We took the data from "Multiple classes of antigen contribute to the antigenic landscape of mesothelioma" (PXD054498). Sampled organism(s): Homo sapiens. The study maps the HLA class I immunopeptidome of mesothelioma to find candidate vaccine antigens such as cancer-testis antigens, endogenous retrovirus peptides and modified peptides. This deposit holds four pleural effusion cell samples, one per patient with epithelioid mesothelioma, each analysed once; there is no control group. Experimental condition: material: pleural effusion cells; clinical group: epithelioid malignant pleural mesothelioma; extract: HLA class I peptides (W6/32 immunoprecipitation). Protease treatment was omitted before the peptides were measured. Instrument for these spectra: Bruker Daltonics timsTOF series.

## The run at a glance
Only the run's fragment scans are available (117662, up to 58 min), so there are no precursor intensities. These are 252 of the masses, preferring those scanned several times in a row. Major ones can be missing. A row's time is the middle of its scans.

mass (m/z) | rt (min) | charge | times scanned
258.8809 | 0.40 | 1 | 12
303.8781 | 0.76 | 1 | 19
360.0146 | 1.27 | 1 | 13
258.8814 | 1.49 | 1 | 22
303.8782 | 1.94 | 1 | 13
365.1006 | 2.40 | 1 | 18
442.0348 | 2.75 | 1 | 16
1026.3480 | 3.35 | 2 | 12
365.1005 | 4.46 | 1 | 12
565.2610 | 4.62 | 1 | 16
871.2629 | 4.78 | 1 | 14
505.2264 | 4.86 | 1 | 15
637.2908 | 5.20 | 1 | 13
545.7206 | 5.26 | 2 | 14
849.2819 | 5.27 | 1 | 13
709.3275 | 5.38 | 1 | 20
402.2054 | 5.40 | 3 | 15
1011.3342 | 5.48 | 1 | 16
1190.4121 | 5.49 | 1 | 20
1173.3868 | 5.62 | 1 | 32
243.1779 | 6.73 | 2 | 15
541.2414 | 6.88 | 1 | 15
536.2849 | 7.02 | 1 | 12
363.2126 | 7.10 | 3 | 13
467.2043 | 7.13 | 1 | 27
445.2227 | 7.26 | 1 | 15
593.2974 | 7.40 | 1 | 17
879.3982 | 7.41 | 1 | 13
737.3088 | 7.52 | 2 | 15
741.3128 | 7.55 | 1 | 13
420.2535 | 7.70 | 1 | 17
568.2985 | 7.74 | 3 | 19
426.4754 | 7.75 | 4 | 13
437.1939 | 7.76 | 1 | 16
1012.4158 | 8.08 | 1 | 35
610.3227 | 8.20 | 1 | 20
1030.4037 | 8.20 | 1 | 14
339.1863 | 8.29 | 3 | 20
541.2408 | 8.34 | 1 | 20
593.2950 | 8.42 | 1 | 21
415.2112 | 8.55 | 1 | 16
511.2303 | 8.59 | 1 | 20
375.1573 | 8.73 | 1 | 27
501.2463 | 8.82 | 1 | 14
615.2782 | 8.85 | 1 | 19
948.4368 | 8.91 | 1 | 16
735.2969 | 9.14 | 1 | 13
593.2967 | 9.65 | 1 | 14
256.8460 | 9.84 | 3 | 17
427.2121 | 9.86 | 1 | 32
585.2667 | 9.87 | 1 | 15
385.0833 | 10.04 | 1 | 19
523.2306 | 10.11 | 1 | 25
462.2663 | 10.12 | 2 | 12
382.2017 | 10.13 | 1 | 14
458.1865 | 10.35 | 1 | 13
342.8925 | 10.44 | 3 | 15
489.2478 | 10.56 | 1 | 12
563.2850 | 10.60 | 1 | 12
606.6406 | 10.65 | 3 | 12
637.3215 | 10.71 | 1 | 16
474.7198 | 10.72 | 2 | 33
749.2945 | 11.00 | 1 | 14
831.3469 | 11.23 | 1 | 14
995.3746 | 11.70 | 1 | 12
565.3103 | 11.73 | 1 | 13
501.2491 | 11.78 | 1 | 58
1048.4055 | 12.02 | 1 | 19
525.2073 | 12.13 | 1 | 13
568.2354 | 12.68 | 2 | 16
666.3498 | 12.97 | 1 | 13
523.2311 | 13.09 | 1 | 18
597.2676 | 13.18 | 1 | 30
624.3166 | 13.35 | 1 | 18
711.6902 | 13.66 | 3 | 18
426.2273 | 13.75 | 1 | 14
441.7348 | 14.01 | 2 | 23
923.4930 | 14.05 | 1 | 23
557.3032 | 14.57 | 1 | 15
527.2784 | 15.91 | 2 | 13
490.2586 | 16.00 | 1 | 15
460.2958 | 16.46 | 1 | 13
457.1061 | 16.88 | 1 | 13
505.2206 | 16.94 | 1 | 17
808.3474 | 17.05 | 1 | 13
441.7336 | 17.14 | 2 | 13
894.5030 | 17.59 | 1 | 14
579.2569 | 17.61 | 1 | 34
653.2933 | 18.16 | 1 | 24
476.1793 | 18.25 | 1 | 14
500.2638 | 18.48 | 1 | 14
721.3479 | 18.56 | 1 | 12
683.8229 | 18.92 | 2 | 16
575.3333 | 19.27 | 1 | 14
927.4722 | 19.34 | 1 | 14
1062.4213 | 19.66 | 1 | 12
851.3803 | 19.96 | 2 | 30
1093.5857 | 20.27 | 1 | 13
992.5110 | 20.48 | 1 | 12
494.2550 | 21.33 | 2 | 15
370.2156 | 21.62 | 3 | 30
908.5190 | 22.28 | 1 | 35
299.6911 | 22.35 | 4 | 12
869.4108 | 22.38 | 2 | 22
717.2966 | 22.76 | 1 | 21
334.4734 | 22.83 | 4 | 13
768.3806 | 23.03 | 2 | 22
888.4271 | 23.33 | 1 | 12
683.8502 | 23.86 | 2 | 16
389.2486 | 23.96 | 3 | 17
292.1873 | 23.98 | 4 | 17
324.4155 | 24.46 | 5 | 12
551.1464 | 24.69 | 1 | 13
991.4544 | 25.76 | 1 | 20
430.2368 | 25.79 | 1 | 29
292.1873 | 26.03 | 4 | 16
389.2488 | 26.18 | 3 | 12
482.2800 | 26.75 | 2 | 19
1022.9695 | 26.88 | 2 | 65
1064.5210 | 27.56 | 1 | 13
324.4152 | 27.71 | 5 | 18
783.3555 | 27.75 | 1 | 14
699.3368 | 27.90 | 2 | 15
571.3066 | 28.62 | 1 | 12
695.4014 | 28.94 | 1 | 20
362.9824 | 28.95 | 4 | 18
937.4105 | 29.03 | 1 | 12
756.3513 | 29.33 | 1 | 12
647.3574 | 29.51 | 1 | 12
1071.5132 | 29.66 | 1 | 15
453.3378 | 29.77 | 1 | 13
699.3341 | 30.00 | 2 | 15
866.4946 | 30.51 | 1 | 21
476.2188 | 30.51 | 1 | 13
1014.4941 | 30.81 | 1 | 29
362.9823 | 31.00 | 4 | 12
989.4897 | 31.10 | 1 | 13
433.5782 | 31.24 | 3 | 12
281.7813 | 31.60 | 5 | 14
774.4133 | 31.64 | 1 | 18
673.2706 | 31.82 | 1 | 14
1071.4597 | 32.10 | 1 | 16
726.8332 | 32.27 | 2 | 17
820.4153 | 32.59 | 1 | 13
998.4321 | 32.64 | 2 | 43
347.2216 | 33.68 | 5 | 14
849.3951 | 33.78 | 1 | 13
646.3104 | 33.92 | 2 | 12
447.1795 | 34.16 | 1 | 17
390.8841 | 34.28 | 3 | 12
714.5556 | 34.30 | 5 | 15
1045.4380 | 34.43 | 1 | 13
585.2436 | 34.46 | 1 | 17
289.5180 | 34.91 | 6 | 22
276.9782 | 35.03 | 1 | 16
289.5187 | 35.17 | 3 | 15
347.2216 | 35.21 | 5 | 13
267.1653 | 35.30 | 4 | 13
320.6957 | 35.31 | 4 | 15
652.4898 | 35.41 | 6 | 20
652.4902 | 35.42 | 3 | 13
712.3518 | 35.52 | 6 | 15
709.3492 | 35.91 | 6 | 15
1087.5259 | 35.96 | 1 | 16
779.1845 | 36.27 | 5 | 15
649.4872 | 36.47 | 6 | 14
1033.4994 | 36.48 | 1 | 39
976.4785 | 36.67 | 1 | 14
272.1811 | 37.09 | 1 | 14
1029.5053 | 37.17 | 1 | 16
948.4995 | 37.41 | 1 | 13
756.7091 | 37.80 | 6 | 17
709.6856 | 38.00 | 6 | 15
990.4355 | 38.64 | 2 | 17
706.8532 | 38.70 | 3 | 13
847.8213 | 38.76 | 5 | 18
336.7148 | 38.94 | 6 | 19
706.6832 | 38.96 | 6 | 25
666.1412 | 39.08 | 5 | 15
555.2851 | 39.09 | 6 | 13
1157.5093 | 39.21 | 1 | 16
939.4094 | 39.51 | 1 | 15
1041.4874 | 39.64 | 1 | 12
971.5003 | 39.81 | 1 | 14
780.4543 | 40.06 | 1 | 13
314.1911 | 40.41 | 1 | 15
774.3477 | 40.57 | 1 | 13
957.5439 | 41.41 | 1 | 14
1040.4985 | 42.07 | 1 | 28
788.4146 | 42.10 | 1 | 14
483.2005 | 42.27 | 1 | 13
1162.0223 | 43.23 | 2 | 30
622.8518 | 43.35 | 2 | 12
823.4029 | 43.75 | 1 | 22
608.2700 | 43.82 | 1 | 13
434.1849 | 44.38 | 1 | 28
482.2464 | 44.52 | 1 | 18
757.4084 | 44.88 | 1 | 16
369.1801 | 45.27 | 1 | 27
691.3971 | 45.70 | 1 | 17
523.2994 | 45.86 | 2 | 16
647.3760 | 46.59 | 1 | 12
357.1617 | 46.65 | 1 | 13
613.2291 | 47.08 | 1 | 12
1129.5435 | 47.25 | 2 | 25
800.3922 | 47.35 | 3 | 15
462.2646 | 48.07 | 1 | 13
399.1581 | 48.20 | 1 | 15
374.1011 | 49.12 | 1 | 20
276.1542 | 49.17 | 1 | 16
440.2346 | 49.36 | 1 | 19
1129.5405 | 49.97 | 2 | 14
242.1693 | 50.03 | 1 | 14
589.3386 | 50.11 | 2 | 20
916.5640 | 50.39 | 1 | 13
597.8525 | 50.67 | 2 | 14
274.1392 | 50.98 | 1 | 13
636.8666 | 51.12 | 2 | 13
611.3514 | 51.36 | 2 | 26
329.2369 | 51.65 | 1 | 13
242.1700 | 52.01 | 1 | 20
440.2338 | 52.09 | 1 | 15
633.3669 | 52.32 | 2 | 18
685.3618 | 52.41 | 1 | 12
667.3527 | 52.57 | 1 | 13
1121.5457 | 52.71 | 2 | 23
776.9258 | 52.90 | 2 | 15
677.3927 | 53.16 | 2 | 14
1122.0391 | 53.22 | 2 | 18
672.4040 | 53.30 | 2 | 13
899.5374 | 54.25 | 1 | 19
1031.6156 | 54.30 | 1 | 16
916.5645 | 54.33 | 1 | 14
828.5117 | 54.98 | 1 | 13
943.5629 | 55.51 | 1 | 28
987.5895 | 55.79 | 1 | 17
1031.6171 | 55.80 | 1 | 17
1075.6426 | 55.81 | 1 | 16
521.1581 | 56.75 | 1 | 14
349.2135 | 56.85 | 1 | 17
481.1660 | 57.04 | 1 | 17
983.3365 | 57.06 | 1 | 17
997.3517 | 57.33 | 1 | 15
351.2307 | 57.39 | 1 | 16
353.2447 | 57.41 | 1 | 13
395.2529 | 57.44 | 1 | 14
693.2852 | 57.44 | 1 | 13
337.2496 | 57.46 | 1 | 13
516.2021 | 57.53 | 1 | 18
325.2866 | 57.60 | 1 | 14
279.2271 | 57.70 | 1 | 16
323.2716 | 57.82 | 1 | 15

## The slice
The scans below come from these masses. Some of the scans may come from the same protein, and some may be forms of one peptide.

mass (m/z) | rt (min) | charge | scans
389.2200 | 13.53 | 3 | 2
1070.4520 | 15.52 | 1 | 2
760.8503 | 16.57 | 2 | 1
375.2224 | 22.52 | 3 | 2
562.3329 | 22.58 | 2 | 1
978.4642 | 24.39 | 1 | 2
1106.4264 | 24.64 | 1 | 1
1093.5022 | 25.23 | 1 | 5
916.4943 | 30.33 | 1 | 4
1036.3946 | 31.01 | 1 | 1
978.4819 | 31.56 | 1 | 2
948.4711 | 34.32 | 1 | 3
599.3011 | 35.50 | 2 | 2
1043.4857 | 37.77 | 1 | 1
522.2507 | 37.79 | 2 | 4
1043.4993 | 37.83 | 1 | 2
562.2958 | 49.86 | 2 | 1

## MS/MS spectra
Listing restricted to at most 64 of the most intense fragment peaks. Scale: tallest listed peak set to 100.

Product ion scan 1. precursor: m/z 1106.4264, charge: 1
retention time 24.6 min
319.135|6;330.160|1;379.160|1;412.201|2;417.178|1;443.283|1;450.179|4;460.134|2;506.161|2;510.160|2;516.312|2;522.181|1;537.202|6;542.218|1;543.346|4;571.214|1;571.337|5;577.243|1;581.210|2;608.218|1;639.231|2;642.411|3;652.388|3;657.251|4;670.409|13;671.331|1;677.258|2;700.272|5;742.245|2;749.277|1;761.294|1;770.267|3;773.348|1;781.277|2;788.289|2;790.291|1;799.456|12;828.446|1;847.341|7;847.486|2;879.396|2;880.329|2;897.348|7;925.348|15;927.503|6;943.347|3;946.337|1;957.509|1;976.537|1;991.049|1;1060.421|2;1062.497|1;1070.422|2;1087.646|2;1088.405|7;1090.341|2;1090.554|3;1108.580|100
Fragment assignments: 319.135 [y2 +HY], 450.179 [y3 +M], 700.272 [y5 +YS], 847.341 [y6 +F], 657.251 [b6], 788.289 [b7 +M], 925.348 [b8 +H], 897.348 [a8], 1088.405 [precursor-H2O]
Ranking:
- GSDFYSMHY | 0.99

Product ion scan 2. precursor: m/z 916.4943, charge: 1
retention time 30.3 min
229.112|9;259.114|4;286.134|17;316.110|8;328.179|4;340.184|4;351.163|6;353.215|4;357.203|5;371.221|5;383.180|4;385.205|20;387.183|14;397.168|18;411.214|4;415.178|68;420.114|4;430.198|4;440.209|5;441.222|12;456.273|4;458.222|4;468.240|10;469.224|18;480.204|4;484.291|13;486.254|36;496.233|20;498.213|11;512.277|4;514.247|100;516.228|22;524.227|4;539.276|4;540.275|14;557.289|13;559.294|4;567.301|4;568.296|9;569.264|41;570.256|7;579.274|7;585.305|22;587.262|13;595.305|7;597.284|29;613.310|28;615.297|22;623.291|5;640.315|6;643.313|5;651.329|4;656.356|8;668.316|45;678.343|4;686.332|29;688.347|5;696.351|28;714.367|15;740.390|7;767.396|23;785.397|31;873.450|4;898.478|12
Fragment assignments: 229.112 [b2 +VE], 286.134 [b3 +G], 415.178 [b4 +E], 514.247 [b5 +V], 613.310 [b6 +V], 714.367 [b7 +T], 785.397 [b8 +A], 397.168 [b4-H2O], 496.233 [b5-H2O], 595.305 [b6-H2O], 696.351 [b7-H2O], 767.396 [b8-H2O], 387.183 [a4], 486.254 [a5], 898.478 [precursor-H2O], 316.110 [internal EGE], 328.179 [internal EVV], 371.221 [internal VVTA], 385.205 [internal GEVV]
Ranking:
- VEGEVVTAL | 0.99

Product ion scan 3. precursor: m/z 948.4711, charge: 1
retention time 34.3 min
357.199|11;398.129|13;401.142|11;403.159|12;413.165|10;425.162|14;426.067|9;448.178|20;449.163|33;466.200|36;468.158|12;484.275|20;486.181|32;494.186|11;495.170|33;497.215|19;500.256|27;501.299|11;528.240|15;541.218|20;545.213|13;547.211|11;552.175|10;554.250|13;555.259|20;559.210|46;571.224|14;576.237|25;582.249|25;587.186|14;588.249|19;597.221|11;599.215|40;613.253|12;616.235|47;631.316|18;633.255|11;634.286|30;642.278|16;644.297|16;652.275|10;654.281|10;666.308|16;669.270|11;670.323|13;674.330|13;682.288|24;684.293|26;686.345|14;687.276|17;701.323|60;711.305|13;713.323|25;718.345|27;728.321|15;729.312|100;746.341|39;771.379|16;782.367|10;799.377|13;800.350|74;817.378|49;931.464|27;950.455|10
Fragment assignments: 501.299 [y5], 448.178 [b4], 576.237 [b5 +Q], 633.255 [b6 +G], 746.341 [b7 +L], 817.378 [b8 +A], 484.275 [y5-NH3], 559.210 [b5-NH3], 616.235 [b6-NH3], 729.312 [b7-NH3], 800.350 [b8-NH3], 718.345 [a7]
Ranking:
- FADNQGLAL | 0.99

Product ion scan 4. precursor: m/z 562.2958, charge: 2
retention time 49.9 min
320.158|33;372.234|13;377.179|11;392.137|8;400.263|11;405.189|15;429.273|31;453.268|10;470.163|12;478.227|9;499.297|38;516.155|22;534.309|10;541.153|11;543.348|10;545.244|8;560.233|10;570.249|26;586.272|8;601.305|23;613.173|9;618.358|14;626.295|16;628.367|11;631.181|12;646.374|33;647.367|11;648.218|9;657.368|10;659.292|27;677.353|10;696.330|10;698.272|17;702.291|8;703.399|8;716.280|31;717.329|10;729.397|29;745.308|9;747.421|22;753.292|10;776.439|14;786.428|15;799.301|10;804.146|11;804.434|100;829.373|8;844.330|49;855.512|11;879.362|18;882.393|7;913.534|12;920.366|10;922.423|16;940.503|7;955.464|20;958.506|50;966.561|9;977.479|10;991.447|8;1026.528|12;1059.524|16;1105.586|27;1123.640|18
Fragment assignments: 320.158 [y3 +PGF], 377.179 [y4 +G], 478.227 [y5 +T], 696.330 [y7 +AF], 499.297 [b4], 646.374 [b5 +F], 747.421 [b6 +T], 804.434 [b7 +G], 958.506 [b9 +PG], 977.479 [y9-H2O], 729.397 [b6-H2O], 786.428 [b7-H2O], 940.503 [b9-H2O], 400.263 [a3], 776.439 [a7], 405.189 [internal WAF], 647.367 [b5 isotope]
Ranking:
- KLWAFTGPGF | 0.99
Likely also present: FEDPAVGQFL (2+), giving 392.137 [b3], 560.233 [b5], 659.292 [b6], 991.447 [b9]

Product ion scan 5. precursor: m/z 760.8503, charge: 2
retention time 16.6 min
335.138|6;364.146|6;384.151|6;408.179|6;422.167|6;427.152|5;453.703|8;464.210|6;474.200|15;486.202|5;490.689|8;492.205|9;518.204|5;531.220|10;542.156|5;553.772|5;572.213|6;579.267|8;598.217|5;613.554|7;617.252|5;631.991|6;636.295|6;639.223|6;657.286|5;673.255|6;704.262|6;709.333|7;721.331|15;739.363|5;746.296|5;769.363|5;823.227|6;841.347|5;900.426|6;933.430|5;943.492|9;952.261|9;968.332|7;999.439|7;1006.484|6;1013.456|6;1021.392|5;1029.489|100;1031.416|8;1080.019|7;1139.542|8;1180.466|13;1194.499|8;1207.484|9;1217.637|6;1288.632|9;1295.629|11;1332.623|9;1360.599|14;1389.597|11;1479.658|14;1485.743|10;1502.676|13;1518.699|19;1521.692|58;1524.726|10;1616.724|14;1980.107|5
Fragment assignments: nothing assigned
Ranking: no reliable match

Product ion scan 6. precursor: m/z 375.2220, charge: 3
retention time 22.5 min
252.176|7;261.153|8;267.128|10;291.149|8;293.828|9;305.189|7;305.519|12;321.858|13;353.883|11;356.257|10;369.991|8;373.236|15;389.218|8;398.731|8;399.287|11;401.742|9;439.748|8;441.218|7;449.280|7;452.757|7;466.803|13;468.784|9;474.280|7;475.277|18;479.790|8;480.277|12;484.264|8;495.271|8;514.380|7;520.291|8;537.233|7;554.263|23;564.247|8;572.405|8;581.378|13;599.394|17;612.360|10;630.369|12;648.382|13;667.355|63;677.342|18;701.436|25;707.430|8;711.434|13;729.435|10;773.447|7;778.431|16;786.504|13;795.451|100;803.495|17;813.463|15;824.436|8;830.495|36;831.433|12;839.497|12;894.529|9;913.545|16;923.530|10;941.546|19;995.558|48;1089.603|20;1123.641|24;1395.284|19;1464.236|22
Fragment assignments: 267.128 [y2 +TF], 554.263 [y4 +RM], 667.355 [y5 +I], 795.451 [y6 +K], 894.529 [y7 +V], 995.558 [y8 +T], 479.790 [b8 2+], 537.233 [y4-NH3], 778.431 [y6-NH3], 389.218 [y6-H2O 2+], 839.497 [b7-H2O], 941.546 [b8-NH3], 1123.641 [precursor]
Ranking:
- KTVKIRMTF | 0.99

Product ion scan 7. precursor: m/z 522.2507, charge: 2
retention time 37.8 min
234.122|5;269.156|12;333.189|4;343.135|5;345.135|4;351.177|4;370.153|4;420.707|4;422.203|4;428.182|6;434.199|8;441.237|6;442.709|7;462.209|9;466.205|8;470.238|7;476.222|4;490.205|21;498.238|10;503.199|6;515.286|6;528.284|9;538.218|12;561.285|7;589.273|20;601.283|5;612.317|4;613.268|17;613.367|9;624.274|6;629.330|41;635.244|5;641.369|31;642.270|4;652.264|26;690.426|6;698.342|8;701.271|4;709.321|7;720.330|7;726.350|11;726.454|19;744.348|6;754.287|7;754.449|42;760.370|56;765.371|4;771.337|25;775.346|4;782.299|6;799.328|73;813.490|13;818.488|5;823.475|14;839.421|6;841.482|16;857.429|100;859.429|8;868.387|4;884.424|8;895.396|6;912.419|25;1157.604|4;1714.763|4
Fragment assignments: 269.156 [y2 +HL], 515.286 [y4 +FV], 629.330 [y5 +N], 760.370 [y6 +M], 857.429 [y7 +P], 775.346 [b7], 912.419 [b8 +H], 612.317 [y5-NH3], 420.707 [y7-NH3 2+], 895.396 [b8-NH3], 343.135 [internal PMN], 490.205 [internal PMNF], 498.238 [internal NFVH], 589.273 [internal PMNFV]
Ranking:
- GEPMNFVHL | 0.99

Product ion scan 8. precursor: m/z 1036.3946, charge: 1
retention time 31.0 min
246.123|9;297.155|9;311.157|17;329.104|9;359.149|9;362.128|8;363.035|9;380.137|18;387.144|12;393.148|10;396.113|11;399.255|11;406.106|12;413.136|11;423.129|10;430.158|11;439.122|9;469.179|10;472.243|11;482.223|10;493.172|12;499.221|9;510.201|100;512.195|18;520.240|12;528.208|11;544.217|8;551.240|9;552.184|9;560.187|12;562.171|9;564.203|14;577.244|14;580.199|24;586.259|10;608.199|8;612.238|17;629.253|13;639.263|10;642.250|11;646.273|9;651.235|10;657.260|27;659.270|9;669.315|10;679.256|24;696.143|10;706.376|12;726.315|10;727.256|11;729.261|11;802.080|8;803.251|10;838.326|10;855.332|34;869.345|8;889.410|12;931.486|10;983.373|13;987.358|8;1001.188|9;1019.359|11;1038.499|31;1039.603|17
Fragment assignments: 413.136 [y3 +CQY], 510.201 [y4 +P], 657.260 [y5 +F], 380.137 [b3 +YTD], 727.256 [b6 +FPC], 855.332 [b7 +Q], 493.172 [y4-NH3], 838.326 [b7-NH3], 1019.359 [precursor-NH3]
Ranking:
- YTDFPCQY | 0.99

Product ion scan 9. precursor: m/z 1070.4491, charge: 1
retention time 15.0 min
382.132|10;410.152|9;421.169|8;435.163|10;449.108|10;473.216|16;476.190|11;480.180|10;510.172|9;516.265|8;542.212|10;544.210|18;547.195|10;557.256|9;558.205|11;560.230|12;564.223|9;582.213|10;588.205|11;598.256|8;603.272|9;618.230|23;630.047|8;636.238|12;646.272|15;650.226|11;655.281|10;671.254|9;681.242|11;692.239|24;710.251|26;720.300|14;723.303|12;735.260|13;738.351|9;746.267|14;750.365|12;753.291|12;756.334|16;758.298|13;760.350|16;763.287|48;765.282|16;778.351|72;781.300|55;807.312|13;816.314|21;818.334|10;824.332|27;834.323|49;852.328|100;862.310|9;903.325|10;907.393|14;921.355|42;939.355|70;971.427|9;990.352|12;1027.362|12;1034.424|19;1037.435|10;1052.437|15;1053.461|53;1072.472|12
Fragment assignments: 778.351 [y9], 907.393 [y10 +E], 710.251 [b7], 781.300 [b8 +A], 852.328 [b9 +A], 939.355 [b10 +S], 760.350 [y9-H2O], 692.239 [b7-H2O], 763.287 [b8-H2O], 834.323 [b9-H2O], 921.355 [b10-H2O], 753.291 [a8], 824.332 [a9], 1052.437 [precursor-H2O]
Ranking:
- YEGSGSEAASL | 0.95

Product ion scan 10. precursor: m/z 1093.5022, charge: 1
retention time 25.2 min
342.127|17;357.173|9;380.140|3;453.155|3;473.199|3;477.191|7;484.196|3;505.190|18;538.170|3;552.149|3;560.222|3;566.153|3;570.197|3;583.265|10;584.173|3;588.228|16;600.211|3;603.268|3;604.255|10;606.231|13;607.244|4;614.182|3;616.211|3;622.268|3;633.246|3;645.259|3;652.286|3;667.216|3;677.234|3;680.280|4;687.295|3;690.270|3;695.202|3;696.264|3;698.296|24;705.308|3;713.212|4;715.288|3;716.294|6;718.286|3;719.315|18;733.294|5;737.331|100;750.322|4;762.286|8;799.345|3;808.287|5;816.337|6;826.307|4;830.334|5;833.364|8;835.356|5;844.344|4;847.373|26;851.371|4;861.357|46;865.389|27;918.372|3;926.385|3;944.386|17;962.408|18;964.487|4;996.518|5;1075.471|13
Fragment assignments: 737.331 [y6], 865.389 [y7 +Q], 357.173 [b3 +VEQ], 583.265 [b5 +PE], 698.296 [b6 +D], 861.357 [b7 +Y], 962.408 [b8 +T], 622.268 [y5-H2O], 719.315 [y6-H2O], 847.373 [y7-H2O], 680.280 [b6-H2O], 944.386 [b8-H2O], 833.364 [a7], 342.127 [internal PED], 380.140 [internal DYT], 484.196 [internal EQPE], 505.190 [internal PEDY], 606.231 [internal PEDYT], 607.244 [internal PEDYT isotope]
Ranking:
- VEQPEDYTL | 0.99

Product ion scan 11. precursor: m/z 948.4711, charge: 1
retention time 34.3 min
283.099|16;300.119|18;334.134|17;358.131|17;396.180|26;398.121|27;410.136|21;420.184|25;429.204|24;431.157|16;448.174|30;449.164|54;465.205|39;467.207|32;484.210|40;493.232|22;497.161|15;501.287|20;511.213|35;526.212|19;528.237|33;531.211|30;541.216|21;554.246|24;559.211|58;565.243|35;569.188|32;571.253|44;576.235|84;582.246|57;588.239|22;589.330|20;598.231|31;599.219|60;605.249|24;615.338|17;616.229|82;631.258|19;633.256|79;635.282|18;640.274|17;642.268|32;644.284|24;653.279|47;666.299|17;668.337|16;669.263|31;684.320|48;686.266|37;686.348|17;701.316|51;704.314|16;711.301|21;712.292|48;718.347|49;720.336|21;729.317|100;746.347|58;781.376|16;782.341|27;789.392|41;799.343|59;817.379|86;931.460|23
The same precursor as scan 3 and at about the same time. Recurring here: that scan's b4, b5, b6, b7, b8 and y5.
Fragment assignments: 501.287 [y5], 615.338 [y6 +N], 334.134 [b3 +FAD], 448.174 [b4 +N], 576.235 [b5 +Q], 633.256 [b6 +G], 746.347 [b7 +L], 817.379 [b8 +A], 431.157 [b4-NH3], 559.211 [b5-NH3], 616.229 [b6-NH3], 729.317 [b7-NH3], 799.343 [b8-H2O], 420.184 [a4], 718.347 [a7], 931.460 [precursor-NH3], 358.131 [internal DNQ]
Ranking:
- FADNQGLAL | 0.99

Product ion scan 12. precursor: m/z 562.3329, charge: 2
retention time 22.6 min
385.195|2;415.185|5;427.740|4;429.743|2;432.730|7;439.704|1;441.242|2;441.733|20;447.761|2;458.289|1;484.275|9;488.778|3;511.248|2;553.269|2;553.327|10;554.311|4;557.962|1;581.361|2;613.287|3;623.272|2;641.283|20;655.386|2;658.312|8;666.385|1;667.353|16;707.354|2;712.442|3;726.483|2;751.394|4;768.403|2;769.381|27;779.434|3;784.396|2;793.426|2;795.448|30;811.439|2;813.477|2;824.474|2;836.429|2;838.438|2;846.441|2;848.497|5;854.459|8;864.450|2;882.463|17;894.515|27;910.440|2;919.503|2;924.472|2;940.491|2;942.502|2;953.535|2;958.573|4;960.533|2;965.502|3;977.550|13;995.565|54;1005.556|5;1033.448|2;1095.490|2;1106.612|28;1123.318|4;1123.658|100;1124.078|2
Same neutral mass as scan 6, at another charge and at about the same time. The peaks in common include scan 6's y5, y6, y7 and y8.
Fragment assignments: 667.353 [y5], 795.448 [y6 +K], 894.515 [y7 +V], 447.761 [y7 2+], 995.565 [y8 +T], 958.573 [b8], 977.550 [y8-H2O], 553.327 [precursor-H2O 2+], 1123.658 [precursor]
Ranking:
- KTVKIRMTF | 0.99

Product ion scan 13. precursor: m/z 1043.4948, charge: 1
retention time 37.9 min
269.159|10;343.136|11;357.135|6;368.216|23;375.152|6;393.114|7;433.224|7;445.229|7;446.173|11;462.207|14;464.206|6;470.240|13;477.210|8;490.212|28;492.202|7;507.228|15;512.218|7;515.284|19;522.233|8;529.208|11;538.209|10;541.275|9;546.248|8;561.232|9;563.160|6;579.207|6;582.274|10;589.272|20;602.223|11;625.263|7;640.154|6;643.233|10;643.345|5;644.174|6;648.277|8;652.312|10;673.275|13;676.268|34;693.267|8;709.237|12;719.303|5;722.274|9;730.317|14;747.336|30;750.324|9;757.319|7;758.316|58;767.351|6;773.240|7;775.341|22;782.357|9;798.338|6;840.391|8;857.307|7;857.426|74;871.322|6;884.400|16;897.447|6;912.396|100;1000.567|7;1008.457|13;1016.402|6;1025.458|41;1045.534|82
The same neutral mass as scan 7, in a different charge state and at about the same time. Recurring here: scan 7's b7, y2, y4 and y7.
Fragment assignments: 269.159 [y2 +HL], 515.284 [y4 +FV], 857.426 [y7 +PMN], 529.208 [b5], 676.268 [b6 +F], 775.341 [b7 +V], 912.396 [b8 +H], 840.391 [y7-NH3], 757.319 [b7-H2O], 758.316 [b7-NH3], 648.277 [a6], 747.336 [a7], 884.400 [a8], 1025.458 [precursor-H2O], 343.136 [internal PMN], 490.212 [internal PMNF], 589.272 [internal PMNFV]
Ranking:
- GEPMNFVHL | 0.98

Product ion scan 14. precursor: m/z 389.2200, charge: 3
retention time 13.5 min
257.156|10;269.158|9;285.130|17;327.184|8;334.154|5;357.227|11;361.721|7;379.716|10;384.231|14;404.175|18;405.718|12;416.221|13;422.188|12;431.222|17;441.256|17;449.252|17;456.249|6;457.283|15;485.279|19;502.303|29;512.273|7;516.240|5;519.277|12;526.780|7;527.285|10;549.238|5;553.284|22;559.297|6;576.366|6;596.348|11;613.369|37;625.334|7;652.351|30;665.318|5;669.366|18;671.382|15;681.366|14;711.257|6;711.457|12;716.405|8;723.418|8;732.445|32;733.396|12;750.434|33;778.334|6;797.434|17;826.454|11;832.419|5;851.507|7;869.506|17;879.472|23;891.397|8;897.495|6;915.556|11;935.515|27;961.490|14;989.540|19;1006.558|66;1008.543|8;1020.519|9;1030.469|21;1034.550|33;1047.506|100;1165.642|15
Fragment assignments: 269.158 [y2 +HI], 416.221 [y3 +F], 553.284 [y4 +H], 681.366 [y5 +K], 384.231 [b3 +RVQ], 485.279 [b4 +T], 613.369 [b5 +K], 750.434 [b6 +H], 897.495 [b7 +F], 449.252 [b7 2+], 1034.550 [b8 +H], 596.348 [b5-NH3], 733.396 [b6-NH3], 879.472 [b7-H2O], 457.283 [a4], 869.506 [a7], 1006.558 [a8], 1165.642 [precursor], 422.188 [internal HFH]
Ranking:
- RVQTKHFHI | 0.99

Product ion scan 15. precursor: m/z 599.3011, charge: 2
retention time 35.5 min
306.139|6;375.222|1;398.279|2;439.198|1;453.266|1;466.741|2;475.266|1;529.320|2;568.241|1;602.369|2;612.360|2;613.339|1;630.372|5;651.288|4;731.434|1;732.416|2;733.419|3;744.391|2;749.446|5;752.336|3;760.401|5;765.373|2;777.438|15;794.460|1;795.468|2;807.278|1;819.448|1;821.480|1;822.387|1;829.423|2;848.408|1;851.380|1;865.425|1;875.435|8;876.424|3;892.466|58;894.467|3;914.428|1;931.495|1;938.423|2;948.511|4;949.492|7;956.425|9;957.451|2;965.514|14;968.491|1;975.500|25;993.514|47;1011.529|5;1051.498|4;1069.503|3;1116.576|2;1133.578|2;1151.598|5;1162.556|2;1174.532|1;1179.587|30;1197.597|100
Fragment assignments: 306.139 [y2 +TW], 568.241 [y4 +FD], 956.425 [y7 +RMT], 1069.503 [y8 +I], 398.279 [b3 +KIR], 529.320 [b4 +M], 630.372 [b5 +T], 777.438 [b6 +F], 892.466 [b7 +D], 993.514 [b8 +T], 938.423 [y7-H2O], 1051.498 [y8-H2O], 612.360 [b5-H2O], 613.339 [b5-NH3], 760.401 [b6-NH3], 875.435 [b7-NH3], 975.500 [b8-H2O], 602.369 [a5], 749.446 [a6], 965.514 [a8], 1197.597 [precursor], 876.424 [b7-NH3 isotope]
Ranking:
- KIRMTFDTW | 0.99

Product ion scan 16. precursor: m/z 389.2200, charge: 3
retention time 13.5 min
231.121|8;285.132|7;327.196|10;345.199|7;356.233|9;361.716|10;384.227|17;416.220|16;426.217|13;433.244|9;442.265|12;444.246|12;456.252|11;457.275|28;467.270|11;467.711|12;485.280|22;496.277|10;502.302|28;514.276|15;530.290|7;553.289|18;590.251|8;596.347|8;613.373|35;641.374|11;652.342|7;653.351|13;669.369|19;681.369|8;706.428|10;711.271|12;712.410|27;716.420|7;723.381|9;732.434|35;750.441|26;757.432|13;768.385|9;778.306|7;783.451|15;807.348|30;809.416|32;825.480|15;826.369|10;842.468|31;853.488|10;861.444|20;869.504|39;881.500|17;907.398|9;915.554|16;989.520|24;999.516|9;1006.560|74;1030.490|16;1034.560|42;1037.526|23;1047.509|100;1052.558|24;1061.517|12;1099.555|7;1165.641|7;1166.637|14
The same precursor as scan 14 and at about the same time. Shared peaks include scan 14's b3, b4, b5, b6, b8, y3, y4 and y5.
Fragment assignments: 416.220 [y3 +FHI], 553.289 [y4 +H], 681.369 [y5 +K], 384.227 [b3 +RVQ], 485.280 [b4 +T], 613.373 [b5 +K], 750.441 [b6 +H], 1034.560 [b8 +FH], 496.277 [y8-H2O 2+], 467.270 [b4-H2O], 596.347 [b5-NH3], 732.434 [b6-H2O], 356.233 [a3], 1006.560 [a8], 1165.641 [precursor], 457.275 [internal VQTK], 514.276 [internal TKHF]
Ranking:
- RVQTKHFHI | 0.99

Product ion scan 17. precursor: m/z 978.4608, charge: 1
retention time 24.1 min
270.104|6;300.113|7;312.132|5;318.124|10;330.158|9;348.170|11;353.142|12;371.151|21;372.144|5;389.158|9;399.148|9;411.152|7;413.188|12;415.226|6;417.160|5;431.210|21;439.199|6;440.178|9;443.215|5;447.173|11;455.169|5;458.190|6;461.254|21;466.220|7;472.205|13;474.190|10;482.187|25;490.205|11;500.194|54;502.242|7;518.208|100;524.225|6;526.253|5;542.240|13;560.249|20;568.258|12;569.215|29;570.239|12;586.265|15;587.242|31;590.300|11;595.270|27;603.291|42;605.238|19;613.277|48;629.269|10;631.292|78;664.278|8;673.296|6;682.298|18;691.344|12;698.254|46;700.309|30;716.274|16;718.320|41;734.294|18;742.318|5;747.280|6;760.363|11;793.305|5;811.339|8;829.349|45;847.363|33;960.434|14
Fragment assignments: 348.170 [y3 +SEL], 461.254 [y4 +I], 590.300 [y5 +E], 691.344 [y6 +T], 389.158 [b4], 518.208 [b5 +E], 631.292 [b6 +I], 718.320 [b7 +S], 847.363 [b8 +E], 330.158 [y3-H2O], 760.363 [y7-H2O], 371.151 [b4-H2O], 500.194 [b5-H2O], 613.277 [b6-H2O], 700.309 [b7-H2O], 829.349 [b8-H2O], 490.205 [a5], 603.291 [a6], 960.434 [precursor-H2O], 300.113 [internal EST-H2O], 318.124 [internal EST], 431.210 [internal STEI], 447.173 [internal ESTE]
Ranking:
- AESTEISEL | 0.95

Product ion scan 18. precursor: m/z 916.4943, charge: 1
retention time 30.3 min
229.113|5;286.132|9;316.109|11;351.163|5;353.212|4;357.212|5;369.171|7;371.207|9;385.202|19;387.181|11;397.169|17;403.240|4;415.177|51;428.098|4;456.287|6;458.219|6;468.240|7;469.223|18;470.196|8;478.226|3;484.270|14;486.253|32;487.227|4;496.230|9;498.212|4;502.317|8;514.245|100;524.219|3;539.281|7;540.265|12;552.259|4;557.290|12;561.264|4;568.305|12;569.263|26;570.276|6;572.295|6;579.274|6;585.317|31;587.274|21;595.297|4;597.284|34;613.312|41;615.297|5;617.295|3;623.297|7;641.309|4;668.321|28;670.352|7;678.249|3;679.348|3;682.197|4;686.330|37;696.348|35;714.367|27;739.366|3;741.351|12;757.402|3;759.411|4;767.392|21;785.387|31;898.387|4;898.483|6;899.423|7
The same precursor as scan 2 and at about the same time. The peaks in common include that scan's b2, b3, b4, b5, b6, b7 and b8.
Fragment assignments: 403.240 [y4], 502.317 [y5 +V], 229.113 [b2 +VE], 286.132 [b3 +G], 415.177 [b4 +E], 514.245 [b5 +V], 613.312 [b6 +V], 714.367 [b7 +T], 785.387 [b8 +A], 670.352 [y7-H2O], 397.169 [b4-H2O], 496.230 [b5-H2O], 595.297 [b6-H2O], 696.348 [b7-H2O], 767.392 [b8-H2O], 387.181 [a4], 486.253 [a5], 585.317 [a6], 757.402 [a8], 898.483 [precursor-H2O], 316.109 [internal EGE], 385.202 [internal GEVV]
Ranking:
- VEGEVVTAL | 0.99

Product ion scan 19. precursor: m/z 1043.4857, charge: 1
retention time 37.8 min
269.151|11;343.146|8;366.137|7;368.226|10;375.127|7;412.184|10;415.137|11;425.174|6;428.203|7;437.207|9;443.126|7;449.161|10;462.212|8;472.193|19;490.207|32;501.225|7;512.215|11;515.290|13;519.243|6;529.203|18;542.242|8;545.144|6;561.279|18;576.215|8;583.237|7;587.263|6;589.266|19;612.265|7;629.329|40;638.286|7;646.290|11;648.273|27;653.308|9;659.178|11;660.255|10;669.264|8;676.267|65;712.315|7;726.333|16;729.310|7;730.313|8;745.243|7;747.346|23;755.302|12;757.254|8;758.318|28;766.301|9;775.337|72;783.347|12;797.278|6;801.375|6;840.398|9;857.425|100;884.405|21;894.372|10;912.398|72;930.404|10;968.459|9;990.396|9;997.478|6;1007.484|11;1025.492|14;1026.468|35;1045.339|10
The same neutral mass as scan 7, in a different charge state and at about the same time. Shared peaks include scan 7's b7, b8, y4, y5 and y7.
Fragment assignments: 368.226 [y3 +VHL], 515.290 [y4 +F], 629.329 [y5 +N], 857.425 [y7 +PM], 529.203 [b5], 676.267 [b6 +F], 775.337 [b7 +V], 912.398 [b8 +H], 840.398 [y7-NH3], 968.459 [y8-H2O], 758.318 [b7-NH3], 894.372 [b8-H2O], 648.273 [a6], 747.346 [a7], 884.405 [a8], 1025.492 [precursor-H2O], 1026.468 [precursor-NH3], 343.146 [internal PMN], 490.207 [internal PMNF], 589.266 [internal PMNFV], 726.333 [internal PMNFVH]
Ranking:
- GEPMNFVHL | 0.99

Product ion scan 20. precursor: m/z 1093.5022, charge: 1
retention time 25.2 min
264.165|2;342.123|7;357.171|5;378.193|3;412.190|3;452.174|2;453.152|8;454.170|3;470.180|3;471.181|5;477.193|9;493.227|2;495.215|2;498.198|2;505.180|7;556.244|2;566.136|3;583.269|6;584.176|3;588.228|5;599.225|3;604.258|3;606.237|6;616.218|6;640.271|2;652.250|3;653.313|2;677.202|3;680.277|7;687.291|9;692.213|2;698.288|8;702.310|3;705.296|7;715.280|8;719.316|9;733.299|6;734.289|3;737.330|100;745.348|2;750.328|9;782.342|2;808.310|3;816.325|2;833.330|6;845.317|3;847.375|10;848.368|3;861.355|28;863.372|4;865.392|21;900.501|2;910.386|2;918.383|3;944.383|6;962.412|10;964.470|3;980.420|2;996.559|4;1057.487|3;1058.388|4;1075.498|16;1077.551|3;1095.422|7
The same precursor as scan 10 and at about the same time. Shared peaks include scan 10's b3, b5, b6, b7, b8, y6 and y7.
Fragment assignments: 640.271 [y5], 737.330 [y6 +P], 865.392 [y7 +Q], 357.171 [b3 +VEQ], 583.269 [b5 +PE], 698.288 [b6 +D], 861.355 [b7 +Y], 962.412 [b8 +T], 378.193 [y3-H2O], 493.227 [y4-H2O], 719.316 [y6-H2O], 847.375 [y7-H2O], 848.368 [y7-NH3], 680.277 [b6-H2O], 944.383 [b8-H2O], 1075.498 [precursor-H2O], 342.123 [internal PED], 470.180 [internal QPED], 606.237 [internal PEDYT]
Ranking:
- VEQPEDYTL | 0.99

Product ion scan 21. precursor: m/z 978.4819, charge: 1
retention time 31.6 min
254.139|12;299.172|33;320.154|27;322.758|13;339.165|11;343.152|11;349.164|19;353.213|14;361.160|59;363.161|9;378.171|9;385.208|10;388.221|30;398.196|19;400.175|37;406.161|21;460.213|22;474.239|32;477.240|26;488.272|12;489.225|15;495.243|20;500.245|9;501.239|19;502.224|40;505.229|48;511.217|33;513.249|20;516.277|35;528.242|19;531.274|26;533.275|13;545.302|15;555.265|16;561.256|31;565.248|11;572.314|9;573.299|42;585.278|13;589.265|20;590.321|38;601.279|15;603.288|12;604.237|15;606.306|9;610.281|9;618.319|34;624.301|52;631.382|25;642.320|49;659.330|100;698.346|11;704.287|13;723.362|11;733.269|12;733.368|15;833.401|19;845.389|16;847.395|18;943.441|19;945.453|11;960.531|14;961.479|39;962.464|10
Fragment assignments: 361.160 [y3 +NDL], 474.239 [y4 +I], 531.274 [y5 +G], 659.330 [y6 +Q], 320.154 [b3 +GYV], 505.229 [b5 +QG], 618.319 [b6 +I], 847.395 [b8 +ND], 343.152 [y3-H2O], 513.249 [y5-H2O], 642.320 [y6-NH3], 601.279 [b6-NH3], 477.240 [a5], 590.321 [a6], 961.479 [precursor-NH3], 299.172 [internal QGI], 400.175 [internal GIND]
Ranking:
- GYVQGINDL | 0.99

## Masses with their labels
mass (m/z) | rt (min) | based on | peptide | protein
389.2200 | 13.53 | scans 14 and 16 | RVQTKHFHI | ABLIM1
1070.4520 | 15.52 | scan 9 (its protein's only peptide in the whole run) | YEGSGSEAASL | CDH1 (rests on one peptide)
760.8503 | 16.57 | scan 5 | no label | -
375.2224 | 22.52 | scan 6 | KTVKIRMTF | PPP1R3B
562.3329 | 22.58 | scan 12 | KTVKIRMTF | PPP1R3B
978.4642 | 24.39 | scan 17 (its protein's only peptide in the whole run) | AESTEISEL | TXNDC12 (rests on one peptide)
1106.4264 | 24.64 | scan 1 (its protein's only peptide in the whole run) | GSDFYSMHY | AMZ2 (rests on one peptide)
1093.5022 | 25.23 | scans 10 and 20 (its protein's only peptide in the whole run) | VEQPEDYTL | PIK3CD (rests on one peptide)
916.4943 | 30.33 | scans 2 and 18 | VEGEVVTAL | ABLIM1
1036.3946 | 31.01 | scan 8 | YTDFPCQY | PPP1R3B
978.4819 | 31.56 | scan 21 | GYVQGINDL | TBC1D22B (or a close relative)
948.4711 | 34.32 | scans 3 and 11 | FADNQGLAL | PPP1R3B
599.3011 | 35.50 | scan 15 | KIRMTFDTW | PPP1R3B
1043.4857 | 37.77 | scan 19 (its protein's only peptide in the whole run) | GEPMNFVHL | CDC42SE1 (rests on one peptide)
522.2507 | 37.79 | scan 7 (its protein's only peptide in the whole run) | GEPMNFVHL | CDC42SE1 (rests on one peptide)
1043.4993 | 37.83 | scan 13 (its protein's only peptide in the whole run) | GEPMNFVHL | CDC42SE1 (rests on one peptide)
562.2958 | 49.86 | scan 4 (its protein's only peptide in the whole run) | KLWAFTGPGF | SLC11A2 (or a close relative) (rests on one peptide)

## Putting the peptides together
- Scans 2, 14, 16 and 18: 2 peptides of Actin-binding LIM protein 1 (ABLIM1, O14639). These scans cover residues 112-120 and 165-173 of its 778 residues.
- Scans 3, 6, 8, 11, 12 and 15: 4 peptides of Protein phosphatase 1 regulatory subunit 3B (PPP1R3B, Q86XI6). These scans cover residues 65-73, 158-169 and 172-179 of its 285 residues.